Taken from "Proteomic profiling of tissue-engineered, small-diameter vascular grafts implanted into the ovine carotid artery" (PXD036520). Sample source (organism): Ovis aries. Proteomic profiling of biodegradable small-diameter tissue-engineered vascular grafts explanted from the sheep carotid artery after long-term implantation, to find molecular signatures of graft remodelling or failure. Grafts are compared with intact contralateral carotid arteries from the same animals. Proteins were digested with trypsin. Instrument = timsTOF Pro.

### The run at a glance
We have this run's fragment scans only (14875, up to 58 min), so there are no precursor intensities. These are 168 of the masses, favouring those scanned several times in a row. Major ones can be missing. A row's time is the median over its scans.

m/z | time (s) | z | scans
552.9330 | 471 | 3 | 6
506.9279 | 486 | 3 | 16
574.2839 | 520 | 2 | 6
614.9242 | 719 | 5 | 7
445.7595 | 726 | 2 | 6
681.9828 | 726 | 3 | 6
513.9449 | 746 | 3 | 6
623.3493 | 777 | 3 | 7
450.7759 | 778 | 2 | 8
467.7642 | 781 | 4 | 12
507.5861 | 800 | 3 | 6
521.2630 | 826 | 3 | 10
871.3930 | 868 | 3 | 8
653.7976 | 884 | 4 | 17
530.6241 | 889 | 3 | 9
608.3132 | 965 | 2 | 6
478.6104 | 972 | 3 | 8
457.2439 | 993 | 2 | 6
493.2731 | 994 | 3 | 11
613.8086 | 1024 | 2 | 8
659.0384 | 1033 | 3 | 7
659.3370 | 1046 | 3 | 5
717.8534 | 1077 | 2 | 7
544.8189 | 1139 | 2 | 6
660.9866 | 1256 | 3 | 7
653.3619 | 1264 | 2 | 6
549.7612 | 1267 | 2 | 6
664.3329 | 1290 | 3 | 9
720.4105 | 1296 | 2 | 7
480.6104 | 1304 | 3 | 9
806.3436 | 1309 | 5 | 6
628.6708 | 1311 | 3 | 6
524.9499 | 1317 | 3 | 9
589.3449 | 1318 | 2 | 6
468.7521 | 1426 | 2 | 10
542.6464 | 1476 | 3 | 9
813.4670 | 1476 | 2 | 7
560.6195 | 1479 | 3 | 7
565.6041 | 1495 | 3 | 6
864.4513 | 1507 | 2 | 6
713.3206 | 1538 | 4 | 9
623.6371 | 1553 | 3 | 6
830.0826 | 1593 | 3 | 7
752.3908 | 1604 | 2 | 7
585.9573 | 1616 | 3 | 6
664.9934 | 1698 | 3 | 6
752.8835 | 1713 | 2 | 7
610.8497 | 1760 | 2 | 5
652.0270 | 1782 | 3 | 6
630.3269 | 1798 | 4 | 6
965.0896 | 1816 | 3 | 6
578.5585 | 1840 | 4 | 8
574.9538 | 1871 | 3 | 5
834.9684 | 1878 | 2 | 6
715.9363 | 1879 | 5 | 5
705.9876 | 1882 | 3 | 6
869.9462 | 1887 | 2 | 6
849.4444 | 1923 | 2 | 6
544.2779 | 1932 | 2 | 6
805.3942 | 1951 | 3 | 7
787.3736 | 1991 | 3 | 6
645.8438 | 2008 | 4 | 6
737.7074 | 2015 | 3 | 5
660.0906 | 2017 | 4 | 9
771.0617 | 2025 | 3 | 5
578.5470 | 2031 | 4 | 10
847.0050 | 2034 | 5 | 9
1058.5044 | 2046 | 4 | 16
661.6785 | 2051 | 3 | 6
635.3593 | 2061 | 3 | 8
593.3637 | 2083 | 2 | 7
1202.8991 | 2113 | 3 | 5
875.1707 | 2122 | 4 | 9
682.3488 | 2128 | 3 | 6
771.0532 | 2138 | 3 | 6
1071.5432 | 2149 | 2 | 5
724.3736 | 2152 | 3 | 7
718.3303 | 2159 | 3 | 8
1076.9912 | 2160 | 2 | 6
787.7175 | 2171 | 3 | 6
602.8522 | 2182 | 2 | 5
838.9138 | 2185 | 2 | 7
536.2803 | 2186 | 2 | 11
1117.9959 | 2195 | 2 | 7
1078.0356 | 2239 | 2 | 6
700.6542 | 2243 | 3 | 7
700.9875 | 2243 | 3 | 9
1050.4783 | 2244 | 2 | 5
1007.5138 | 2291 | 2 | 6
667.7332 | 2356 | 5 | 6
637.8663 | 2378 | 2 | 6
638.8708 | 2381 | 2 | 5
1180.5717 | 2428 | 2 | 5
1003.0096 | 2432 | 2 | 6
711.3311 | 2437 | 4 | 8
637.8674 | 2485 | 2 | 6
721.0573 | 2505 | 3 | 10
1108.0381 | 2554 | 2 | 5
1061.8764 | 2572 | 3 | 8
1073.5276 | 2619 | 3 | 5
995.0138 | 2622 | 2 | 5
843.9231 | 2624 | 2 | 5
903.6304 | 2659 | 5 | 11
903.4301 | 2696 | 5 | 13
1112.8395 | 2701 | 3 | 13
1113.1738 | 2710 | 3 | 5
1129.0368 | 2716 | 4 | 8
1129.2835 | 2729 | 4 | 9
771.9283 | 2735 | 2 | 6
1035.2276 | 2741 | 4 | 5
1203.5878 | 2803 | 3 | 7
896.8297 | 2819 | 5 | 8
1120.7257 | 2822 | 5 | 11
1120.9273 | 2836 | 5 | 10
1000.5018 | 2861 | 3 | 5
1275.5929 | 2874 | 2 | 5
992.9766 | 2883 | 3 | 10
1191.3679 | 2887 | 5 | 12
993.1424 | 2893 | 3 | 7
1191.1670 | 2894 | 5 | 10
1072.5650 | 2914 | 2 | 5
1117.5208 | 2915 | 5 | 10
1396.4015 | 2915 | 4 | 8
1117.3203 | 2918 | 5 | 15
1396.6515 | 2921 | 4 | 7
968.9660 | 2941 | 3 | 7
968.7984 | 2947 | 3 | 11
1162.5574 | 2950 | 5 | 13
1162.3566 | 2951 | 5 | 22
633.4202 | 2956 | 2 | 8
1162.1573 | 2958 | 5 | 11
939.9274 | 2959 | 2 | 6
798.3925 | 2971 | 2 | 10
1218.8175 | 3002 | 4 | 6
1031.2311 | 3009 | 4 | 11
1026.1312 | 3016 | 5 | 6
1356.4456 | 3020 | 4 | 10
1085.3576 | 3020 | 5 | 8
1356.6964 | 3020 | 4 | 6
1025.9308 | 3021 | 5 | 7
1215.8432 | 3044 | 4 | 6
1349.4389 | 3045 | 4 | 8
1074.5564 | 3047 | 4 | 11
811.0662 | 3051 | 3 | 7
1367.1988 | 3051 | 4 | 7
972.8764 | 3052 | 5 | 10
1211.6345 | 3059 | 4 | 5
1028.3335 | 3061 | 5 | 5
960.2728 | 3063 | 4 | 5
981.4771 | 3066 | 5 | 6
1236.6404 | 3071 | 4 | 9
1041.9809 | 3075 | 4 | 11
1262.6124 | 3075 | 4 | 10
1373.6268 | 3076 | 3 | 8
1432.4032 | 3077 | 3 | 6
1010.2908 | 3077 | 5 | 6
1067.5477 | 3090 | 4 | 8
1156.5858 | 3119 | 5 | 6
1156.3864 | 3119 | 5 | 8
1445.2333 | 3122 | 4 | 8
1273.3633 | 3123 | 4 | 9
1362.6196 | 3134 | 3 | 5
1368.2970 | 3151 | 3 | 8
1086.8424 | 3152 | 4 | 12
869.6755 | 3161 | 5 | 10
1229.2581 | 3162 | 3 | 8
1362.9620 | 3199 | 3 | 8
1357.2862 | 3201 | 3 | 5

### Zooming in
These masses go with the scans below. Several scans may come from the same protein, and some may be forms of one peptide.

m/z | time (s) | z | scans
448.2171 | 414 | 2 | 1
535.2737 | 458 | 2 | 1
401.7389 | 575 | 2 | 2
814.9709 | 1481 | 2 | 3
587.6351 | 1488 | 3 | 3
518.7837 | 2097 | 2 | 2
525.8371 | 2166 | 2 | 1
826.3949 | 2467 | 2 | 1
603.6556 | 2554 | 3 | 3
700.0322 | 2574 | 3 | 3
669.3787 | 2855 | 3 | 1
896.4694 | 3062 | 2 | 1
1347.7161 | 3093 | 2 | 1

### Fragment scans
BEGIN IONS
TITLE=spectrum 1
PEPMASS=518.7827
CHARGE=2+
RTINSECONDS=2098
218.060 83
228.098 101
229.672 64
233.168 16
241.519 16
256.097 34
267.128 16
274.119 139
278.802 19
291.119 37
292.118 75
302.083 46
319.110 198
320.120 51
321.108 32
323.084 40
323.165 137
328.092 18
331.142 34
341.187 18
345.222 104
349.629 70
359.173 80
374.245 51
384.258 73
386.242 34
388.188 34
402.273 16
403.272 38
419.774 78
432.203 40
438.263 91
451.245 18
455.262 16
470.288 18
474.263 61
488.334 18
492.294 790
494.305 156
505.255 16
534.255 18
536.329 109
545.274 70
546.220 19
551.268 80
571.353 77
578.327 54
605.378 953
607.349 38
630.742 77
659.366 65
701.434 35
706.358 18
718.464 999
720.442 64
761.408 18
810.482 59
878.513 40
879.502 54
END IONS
Interpretation: TGC[+57.0215]LLFLGR, 0.98
Source protein: Serpin family D member 1 (SERPIND1, A0AC11CQF9)
Peak annotations:
internal-GC[+57.0215]	218.060
b3	319.110
internal-GC[+57.0215]L	331.142
y3	345.222
internal-LLF	374.245
y4	492.294
b5	545.274
y5	605.378
y6-NH3	701.434
y6	718.464

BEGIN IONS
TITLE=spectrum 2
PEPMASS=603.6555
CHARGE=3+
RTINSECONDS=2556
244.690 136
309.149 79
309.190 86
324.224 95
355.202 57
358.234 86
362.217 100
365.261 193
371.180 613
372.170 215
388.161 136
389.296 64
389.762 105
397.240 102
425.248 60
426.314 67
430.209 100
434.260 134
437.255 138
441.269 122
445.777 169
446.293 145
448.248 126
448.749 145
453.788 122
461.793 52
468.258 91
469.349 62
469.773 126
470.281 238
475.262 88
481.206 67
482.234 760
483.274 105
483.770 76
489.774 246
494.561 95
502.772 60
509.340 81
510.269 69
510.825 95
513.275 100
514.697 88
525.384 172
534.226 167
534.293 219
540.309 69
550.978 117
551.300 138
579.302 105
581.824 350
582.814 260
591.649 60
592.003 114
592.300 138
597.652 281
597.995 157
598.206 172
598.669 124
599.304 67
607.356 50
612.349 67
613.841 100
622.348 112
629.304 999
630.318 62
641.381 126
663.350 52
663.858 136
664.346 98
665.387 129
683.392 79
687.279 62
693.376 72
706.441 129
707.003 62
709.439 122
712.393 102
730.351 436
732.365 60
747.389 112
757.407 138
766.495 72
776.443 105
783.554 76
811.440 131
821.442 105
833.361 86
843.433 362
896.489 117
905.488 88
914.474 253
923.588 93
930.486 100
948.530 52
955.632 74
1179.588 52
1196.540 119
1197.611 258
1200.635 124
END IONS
Interpretation: C[+57.0215]PLLKPWALTFSYGR, 0.99
Source protein: Fructose-bisphosphate aldolase (JEQ12_012484, A0A835ZJZ2)
Peak annotations:
b6²⁺	355.202
b3	371.180
b7²⁺	448.248
internal-PWAL	468.258
y4	482.234
internal-KPWA	483.274
b8²⁺	483.770
b9²⁺	540.309
b10-H2O²⁺	581.824
precursor-H2O³⁺	597.652
y10²⁺	599.304
b5	612.349
y5	629.304
y11²⁺	663.350
y6	730.351
y13²⁺	776.443
y7	843.433
y8	914.474
b8-H2O	948.530
y10-H2O	1179.588
y10	1197.611

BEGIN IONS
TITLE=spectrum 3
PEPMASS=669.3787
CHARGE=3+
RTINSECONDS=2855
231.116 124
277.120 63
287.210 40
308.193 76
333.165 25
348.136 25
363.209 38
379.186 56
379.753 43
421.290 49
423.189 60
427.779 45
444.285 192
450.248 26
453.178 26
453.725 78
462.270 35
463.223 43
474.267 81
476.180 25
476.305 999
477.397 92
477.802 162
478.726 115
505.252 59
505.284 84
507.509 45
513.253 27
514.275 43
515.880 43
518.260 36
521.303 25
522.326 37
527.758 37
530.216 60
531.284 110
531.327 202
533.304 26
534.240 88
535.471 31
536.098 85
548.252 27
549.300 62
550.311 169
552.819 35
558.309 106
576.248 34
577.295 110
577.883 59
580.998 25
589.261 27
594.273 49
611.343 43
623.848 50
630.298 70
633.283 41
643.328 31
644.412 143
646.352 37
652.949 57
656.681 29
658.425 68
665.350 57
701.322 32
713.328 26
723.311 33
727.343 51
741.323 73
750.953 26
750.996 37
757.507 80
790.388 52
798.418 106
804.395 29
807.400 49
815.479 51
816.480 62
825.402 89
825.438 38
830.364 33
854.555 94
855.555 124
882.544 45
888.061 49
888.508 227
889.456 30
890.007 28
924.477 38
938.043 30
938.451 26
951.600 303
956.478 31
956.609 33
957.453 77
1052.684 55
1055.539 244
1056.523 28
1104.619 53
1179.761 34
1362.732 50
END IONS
Interpretation: MVFESFSKVPPLISGIVR, 0.99
Source protein: Uncharacterized protein (LOC101115083, A0AC11BCS5)
Peak annotations:
b2	231.116
internal-FE	277.120
y8²⁺	427.779
y4	444.285
internal-FSKV	462.270
internal-VFES	463.223
y9²⁺	476.305
b8²⁺	478.726
y5	531.327
b5-H2O	576.248
y6	644.412
b6-H2O	723.311
b6	741.323
y7	757.507
y8	854.555
y16²⁺	888.508
y17²⁺	938.043
b8-H2O	938.451
y9	951.600
b9	1055.539
b12	1362.732

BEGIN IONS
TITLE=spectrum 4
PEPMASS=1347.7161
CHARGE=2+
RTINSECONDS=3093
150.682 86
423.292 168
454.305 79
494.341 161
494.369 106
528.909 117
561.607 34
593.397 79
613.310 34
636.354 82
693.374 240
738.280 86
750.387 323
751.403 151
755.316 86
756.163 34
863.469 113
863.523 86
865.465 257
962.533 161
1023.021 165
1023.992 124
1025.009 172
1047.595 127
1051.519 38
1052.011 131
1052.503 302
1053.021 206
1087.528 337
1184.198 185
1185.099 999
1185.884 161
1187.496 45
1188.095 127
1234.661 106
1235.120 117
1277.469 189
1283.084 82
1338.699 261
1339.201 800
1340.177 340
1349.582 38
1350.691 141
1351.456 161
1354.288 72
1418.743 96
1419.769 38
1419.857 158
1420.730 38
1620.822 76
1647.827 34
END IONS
Interpretation: IIVPVAGPGGWNDPDMLVIGNFGLSR, 0.90
Source protein: Galactosidase alpha (GLA, A0AC11DDE3)
Peak annotations:
b4	423.292
b6	593.397
y6	693.374
y7	750.387
y8	863.469
y9	962.533
b11	1047.595
y20²⁺	1051.519
y23²⁺	1185.099
precursor-H2O²⁺	1338.699
precursor-NH3²⁺	1339.201
y13	1418.743
y15	1647.827

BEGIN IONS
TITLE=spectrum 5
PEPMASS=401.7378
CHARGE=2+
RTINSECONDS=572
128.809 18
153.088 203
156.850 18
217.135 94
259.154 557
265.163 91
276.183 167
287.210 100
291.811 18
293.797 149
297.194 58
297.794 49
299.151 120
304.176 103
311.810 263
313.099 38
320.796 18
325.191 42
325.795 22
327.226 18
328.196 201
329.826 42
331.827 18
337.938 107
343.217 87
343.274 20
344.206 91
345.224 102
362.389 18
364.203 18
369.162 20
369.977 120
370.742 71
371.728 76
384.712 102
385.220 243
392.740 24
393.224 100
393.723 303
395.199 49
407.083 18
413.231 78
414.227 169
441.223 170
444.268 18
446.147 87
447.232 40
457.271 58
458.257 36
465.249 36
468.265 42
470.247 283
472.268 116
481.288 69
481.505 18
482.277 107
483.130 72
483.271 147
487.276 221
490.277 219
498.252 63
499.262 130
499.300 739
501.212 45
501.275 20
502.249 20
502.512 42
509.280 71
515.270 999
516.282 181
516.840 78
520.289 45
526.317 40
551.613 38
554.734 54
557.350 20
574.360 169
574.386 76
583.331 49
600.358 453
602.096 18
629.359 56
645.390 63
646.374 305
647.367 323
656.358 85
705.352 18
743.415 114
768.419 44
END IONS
Interpretation: RFPGGIR, 0.85
Source protein: Galactosidase alpha (GLA, A0AC11DDE3)
Peak annotations:
a2	276.183
b2	304.176
y3-NH3	328.196
y3	345.224
y4-NH3	385.220
precursor-H2O²⁺	392.740
precursor-NH3²⁺	393.224
b4-NH3	441.223
b4	458.257
y5-NH3	482.277
a5	487.276
b5-NH3	498.252
y5	499.300
b5	515.270
y6	646.374

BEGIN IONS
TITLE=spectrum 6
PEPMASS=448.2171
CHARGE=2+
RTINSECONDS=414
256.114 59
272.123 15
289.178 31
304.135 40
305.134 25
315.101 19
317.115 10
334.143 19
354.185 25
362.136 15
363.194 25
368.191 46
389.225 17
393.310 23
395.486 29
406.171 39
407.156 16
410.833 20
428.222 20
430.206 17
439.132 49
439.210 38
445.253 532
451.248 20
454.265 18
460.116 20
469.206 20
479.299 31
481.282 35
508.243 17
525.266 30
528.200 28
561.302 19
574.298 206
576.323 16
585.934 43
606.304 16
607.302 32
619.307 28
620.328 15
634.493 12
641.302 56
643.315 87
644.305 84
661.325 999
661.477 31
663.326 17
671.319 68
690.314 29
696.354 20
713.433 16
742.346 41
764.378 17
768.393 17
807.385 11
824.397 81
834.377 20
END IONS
Interpretation: AYSEGVNR, 0.99
Source protein: Citrate synthase (CS, A0AC11AV61)
Peak annotations:
b3-H2O	304.135
y4-NH3	428.222
precursor-H2O²⁺	439.210
y4	445.253
y5	574.298
y6-H2O	643.315
y6-NH3	644.305
y6	661.325
y7	824.397

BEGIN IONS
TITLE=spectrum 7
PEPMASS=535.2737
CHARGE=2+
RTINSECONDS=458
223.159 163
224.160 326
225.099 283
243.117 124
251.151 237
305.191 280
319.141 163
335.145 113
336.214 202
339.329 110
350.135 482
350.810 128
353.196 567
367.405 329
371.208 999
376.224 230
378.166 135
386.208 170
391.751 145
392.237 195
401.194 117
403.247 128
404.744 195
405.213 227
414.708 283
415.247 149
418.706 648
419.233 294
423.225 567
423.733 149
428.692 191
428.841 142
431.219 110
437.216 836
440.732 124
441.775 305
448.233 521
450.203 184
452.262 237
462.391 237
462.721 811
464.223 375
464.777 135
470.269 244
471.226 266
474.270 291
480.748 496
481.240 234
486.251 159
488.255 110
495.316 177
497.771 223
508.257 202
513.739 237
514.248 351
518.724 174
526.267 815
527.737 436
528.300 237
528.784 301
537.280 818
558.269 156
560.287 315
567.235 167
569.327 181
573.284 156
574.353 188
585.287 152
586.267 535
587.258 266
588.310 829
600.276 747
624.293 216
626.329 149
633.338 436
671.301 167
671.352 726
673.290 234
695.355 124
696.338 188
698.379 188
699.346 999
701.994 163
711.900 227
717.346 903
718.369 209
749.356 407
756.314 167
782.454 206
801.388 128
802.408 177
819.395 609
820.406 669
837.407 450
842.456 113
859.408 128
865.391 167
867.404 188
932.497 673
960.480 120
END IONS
Interpretation: HLADYVHSK, 0.99
Source protein: Galactosidase alpha (GLA, A0AC11DDE3)
Peak annotations:
a2	223.159
b2	251.151
internal-ADY	350.135
y3-H2O	353.196
y3	371.208
internal-DYV	378.166
y7-H2O²⁺	401.194
b7²⁺	418.706
b4	437.216
y4-H2O	452.262
y4	470.269
precursor-H2O²⁺	526.267
b5	600.276
y5	633.338
a6	671.352
b6	699.346
y7-H2O	801.388
y7	819.395
y8	932.497

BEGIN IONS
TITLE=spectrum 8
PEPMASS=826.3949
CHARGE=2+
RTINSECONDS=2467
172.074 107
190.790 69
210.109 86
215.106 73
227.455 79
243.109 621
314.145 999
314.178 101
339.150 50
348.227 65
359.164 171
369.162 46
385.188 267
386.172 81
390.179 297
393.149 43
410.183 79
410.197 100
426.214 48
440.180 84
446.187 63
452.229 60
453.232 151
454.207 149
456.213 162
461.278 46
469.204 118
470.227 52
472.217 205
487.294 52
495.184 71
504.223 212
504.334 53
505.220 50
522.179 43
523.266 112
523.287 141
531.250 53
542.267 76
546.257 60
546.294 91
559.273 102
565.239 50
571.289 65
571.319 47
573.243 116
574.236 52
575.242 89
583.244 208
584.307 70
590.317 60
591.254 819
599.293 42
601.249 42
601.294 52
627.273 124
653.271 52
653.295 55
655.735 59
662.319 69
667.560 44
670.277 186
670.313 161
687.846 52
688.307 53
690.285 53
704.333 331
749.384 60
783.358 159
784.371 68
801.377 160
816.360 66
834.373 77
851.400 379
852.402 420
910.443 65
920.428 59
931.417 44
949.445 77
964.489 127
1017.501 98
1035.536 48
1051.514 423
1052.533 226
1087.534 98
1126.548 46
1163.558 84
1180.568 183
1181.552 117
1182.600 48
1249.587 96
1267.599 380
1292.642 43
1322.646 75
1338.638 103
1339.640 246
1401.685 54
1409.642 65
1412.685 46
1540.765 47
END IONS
Interpretation: [+43.0058]-AGAAASESLFISNHAY, 0.65
Source protein: Fructose-bisphosphate aldolase (JEQ12_012484, A0A835ZJZ2), if the peptide is right
Peak annotations:
b2	172.074
b3	243.109
b4	314.145
b5	385.188
y3	390.179
internal-SNHA	410.183
internal-ISNH	452.229
b6-H2O	454.207
internal-SLFI	461.278
b6	472.217
y4	504.223
y5-H2O	573.243
y5-NH3	574.236
b7-H2O	583.244
y5	591.254
b7	601.249
b8-H2O	670.277
y6	704.333
b9-H2O	783.358
b9	801.377
y7-NH3	834.373
y7	851.400
y8	964.489
y9	1051.514
y10-NH3	1163.558
y10	1180.568
y11-H2O	1249.587
y11	1267.599
y12	1338.638

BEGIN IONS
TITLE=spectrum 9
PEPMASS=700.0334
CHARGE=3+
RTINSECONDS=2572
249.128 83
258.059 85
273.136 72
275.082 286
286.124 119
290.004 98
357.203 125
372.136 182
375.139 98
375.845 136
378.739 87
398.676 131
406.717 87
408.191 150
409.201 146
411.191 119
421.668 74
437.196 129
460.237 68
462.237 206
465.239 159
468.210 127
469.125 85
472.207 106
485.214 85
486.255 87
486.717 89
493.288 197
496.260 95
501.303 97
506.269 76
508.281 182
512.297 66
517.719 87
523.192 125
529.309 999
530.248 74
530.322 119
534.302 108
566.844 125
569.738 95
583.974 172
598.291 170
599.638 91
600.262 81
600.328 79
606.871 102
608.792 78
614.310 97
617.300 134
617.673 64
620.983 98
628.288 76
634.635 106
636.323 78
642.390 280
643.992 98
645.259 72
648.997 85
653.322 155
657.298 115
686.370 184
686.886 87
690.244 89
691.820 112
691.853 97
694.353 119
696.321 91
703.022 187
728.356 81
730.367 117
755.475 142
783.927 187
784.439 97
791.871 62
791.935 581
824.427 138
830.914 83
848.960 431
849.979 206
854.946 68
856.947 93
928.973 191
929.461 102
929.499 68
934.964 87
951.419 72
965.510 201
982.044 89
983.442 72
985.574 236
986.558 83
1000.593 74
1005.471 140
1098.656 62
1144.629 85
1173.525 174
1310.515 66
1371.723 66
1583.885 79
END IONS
Interpretation: GLAC[+57.0215]NPNC[+57.0215]LITELLPEKR, 0.90
Source protein: Galactosidase alpha (GLA, A0AC11DDE3)
Peak annotations:
internal-C[+57.0215]NP	372.136
y8²⁺	493.288
y4	529.309
y5	642.390
precursor-NH3³⁺	694.353
y6	755.475
y13²⁺	791.935
y14²⁺	848.960
y15²⁺	928.973
y8	985.574
y9	1098.656

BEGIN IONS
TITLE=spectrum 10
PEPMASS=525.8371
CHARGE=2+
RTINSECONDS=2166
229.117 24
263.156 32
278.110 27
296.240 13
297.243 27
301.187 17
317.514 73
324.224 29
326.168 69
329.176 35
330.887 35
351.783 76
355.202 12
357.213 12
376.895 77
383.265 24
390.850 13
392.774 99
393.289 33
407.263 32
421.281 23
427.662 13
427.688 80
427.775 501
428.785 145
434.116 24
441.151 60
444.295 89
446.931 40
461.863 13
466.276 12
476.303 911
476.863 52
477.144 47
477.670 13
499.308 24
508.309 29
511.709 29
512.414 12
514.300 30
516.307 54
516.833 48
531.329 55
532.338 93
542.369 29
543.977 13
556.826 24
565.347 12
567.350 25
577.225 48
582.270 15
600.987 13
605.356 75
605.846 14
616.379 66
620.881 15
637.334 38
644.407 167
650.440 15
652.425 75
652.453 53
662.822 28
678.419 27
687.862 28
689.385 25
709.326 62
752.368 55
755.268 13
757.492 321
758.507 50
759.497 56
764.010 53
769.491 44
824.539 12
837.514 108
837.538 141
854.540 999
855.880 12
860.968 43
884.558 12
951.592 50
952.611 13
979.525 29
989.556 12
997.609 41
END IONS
Relative to scan 3, this peptide measures about 955.45 Da lighter. Recurring here: scan 3's y4, y5, y6, y7, y8, y8²⁺, y9 and y9²⁺.
Interpretation: VPPLISGIVR, 0.99
Source protein: Uncharacterized protein (LOC101115083, A0AC11BCS5)
Peak annotations:
internal-SGIV	357.213
b4	407.263
internal-PPLI	421.281
y8²⁺	427.775
y4	444.295
y9²⁺	476.303
internal-PPLIS	508.309
y5-NH3	514.300
precursor-H2O²⁺	516.833
y5	531.329
y6	644.407
y7	757.492
y8-NH3	837.514
y8	854.540
y9	951.592

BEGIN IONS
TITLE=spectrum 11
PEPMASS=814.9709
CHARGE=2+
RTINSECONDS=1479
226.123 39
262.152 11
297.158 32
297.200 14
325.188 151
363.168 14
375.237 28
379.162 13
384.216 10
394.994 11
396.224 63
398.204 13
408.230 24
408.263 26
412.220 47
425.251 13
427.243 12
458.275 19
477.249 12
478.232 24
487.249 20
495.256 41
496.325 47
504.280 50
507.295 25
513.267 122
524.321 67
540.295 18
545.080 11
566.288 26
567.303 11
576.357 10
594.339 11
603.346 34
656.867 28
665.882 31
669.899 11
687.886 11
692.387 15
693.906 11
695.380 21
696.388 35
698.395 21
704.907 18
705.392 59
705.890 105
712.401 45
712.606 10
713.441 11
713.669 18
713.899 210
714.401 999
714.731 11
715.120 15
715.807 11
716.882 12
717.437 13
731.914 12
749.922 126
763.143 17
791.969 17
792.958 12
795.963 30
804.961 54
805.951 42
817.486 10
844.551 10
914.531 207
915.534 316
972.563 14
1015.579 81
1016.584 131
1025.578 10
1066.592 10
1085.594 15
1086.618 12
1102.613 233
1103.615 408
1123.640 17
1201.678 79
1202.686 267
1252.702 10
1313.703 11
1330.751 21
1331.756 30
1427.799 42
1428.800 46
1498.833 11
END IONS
Interpretation: LGLSTLEGLKQNLSR, 0.60
Source protein: TPD52 like 2 (TPD52L2, A0AC11BGJ2), if the peptide is right
Peak annotations:
y2	262.152
y3	375.237
y8²⁺	458.275
b7-H2O	696.388
b7	714.401
y14-NH3²⁺	749.922
precursor-H2O²⁺	805.951
y8	915.534
b11-NH3	1123.640
y14-NH3	1498.833
Likely co-fragmented peptide: KAPQVSTPTLVEISR/2 at m/z 813.47, with b4 425.251, y4 504.280, b5 524.321, y5 603.346, b7 712.401, y7 817.486, y8 914.531, y9 1015.579, y10 1102.613, y11 1201.678

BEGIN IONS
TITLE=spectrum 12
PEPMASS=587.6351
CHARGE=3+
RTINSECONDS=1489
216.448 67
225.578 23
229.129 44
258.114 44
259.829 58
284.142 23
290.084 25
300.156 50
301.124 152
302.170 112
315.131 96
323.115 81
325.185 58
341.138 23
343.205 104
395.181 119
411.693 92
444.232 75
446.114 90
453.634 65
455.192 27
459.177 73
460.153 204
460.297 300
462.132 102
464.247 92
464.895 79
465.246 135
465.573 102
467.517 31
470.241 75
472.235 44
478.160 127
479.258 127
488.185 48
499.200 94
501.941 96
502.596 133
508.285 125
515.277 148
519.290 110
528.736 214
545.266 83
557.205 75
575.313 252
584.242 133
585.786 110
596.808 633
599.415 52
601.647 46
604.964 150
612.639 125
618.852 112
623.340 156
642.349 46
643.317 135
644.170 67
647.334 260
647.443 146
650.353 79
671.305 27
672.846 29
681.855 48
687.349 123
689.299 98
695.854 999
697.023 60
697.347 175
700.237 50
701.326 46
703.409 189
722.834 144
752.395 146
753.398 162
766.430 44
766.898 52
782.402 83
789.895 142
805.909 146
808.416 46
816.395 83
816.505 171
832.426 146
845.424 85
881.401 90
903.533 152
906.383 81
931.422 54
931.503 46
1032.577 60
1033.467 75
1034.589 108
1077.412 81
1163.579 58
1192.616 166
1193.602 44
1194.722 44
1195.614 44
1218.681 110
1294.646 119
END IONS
Interpretation: AGELPTC[+57.0215]ESLKDTIAR, 0.99
Source protein: a variant or close relative of Uncharacterized protein (PGAM1, A0AC11DUI6)
Peak annotations:
y2-NH3	229.129
b3	258.114
internal-GEL	300.156
y6-H2O²⁺	343.205
y4	460.297
internal-TC[+57.0215]ES	478.160
internal-PTC[+57.0215]E	488.185
y9-NH3²⁺	508.285
y5	575.313
y10²⁺	596.808
y11²⁺	647.334
y12-NH3²⁺	687.349
y12²⁺	695.854
y6	703.409
y13²⁺	752.395
y14-NH3²⁺	808.416
y7	816.505
y15²⁺	845.424
y8	903.533
y9	1032.577
y10	1192.616

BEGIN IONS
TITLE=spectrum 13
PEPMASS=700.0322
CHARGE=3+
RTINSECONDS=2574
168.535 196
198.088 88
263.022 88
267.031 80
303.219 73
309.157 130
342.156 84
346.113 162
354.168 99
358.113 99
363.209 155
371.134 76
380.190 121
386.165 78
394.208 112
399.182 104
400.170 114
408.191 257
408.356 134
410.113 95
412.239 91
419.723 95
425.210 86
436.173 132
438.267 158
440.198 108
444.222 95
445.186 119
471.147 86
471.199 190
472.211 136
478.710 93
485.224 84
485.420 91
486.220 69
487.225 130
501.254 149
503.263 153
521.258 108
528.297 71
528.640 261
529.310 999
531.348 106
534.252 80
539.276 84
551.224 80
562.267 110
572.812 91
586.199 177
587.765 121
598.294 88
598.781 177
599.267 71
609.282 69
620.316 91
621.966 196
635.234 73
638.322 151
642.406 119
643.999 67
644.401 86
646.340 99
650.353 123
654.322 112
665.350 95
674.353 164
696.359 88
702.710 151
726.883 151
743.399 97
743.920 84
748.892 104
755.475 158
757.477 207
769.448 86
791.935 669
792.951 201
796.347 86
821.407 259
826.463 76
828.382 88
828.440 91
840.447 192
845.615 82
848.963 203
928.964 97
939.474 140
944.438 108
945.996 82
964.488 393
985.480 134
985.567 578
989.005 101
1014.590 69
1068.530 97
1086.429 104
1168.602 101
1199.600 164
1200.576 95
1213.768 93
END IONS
The same precursor as scan 9 and at about the same time. Recurring here: scan 9's y4, y5, y6, y8, y13²⁺, y14²⁺ and y15²⁺.
Interpretation: GLAC[+57.0215]NPNC[+57.0215]LITELLPEKR, 0.99
Source protein: Galactosidase alpha (GLA, A0AC11DDE3)
Peak annotations:
y2	303.219
y4	529.310
y5	642.406
y12²⁺	743.399
y6	755.475
y13²⁺	791.935
y14-NH3²⁺	840.447
y14²⁺	848.963
y15²⁺	928.964
y16²⁺	964.488
y8	985.567

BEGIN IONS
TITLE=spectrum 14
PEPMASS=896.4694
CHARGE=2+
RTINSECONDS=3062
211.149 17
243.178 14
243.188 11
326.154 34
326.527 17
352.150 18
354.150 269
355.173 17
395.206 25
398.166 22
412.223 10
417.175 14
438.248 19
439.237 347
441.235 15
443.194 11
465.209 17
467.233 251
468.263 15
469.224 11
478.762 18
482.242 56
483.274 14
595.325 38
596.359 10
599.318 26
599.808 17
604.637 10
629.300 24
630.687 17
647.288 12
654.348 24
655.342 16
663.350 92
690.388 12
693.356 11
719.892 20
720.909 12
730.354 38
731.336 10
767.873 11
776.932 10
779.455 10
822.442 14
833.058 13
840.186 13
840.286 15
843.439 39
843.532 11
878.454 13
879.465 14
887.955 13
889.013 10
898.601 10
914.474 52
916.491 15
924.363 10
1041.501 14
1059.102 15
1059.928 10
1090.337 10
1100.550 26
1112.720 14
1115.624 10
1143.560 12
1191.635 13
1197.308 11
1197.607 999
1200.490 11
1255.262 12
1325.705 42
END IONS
Compared with scan 2, the neutral mass is about 17.02 Da lighter. Shared peaks include scan 2's y4, y5, y6, y7, y8, y10, y10²⁺ and y11²⁺. Moved by the same mass: scan 2's b5 to 595.325.
Interpretation: C[+39.9949]PLLKPWALTFSYGR, 0.70
Source protein: Fructose-bisphosphate aldolase (JEQ12_012484, A0A835ZJZ2), if the peptide is right
Peak annotations:
a3	326.154
b3	354.150
y3	395.206
a4	439.237
y4-NH3	465.209
b4	467.233
internal-PWAL	468.263
y4	482.242
internal-KPWA	483.274
b5	595.325
y10²⁺	599.318
y5	629.300
y11-H2O²⁺	654.348
y11²⁺	663.350
y12²⁺	719.892
y6	730.354
y7	843.439
b7	878.454
b7 iso1	879.465
precursor-NH3²⁺	887.955
y8	914.474
y9	1100.550
y10	1197.607
y11	1325.705

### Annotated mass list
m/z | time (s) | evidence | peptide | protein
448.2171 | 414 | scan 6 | AYSEGVNR | Citrate synthase (A0AC11AV61)
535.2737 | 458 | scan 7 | HLADYVHSK | GLA
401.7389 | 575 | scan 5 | RFPGGIR | GLA
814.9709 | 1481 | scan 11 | LGLSTLEGLKQNLSR (uncertain) | TPD52L2, if the peptide is right
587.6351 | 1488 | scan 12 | AGELPTC[+57.0215]ESLKDTIAR | a variant or close relative of PGAM1
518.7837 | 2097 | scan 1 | TGC[+57.0215]LLFLGR | SERPIND1
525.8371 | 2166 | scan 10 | VPPLISGIVR | Uncharacterized protein (A0AC11BCS5)
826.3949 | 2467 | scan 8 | [+43.0058]-AGAAASESLFISNHAY (uncertain) | Fructose-bisphosphate aldolase (A0A835ZJZ2), if the peptide is right
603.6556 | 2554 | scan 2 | C[+57.0215]PLLKPWALTFSYGR | Fructose-bisphosphate aldolase (A0A835ZJZ2)
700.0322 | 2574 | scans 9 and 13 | GLAC[+57.0215]NPNC[+57.0215]LITELLPEKR | GLA
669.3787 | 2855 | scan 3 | MVFESFSKVPPLISGIVR | Uncharacterized protein (A0AC11BCS5)
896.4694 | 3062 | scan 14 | C[+39.9949]PLLKPWALTFSYGR (uncertain) | Fructose-bisphosphate aldolase (A0A835ZJZ2), if the peptide is right
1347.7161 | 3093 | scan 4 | IIVPVAGPGGWNDPDMLVIGNFGLSR | GLA

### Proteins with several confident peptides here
- Scans 3 and 10: 2 peptides of Uncharacterized protein (LOC101115083, A0AC11BCS5). These scans cover residues 115-132 of its 241 residues.
- Scans 4, 5, 7, 9 and 13: 4 peptides of Galactosidase alpha (GLA, A0AC11DDE3). These scans cover residues 117-132, 257-282 and 380-397 of its 439 residues.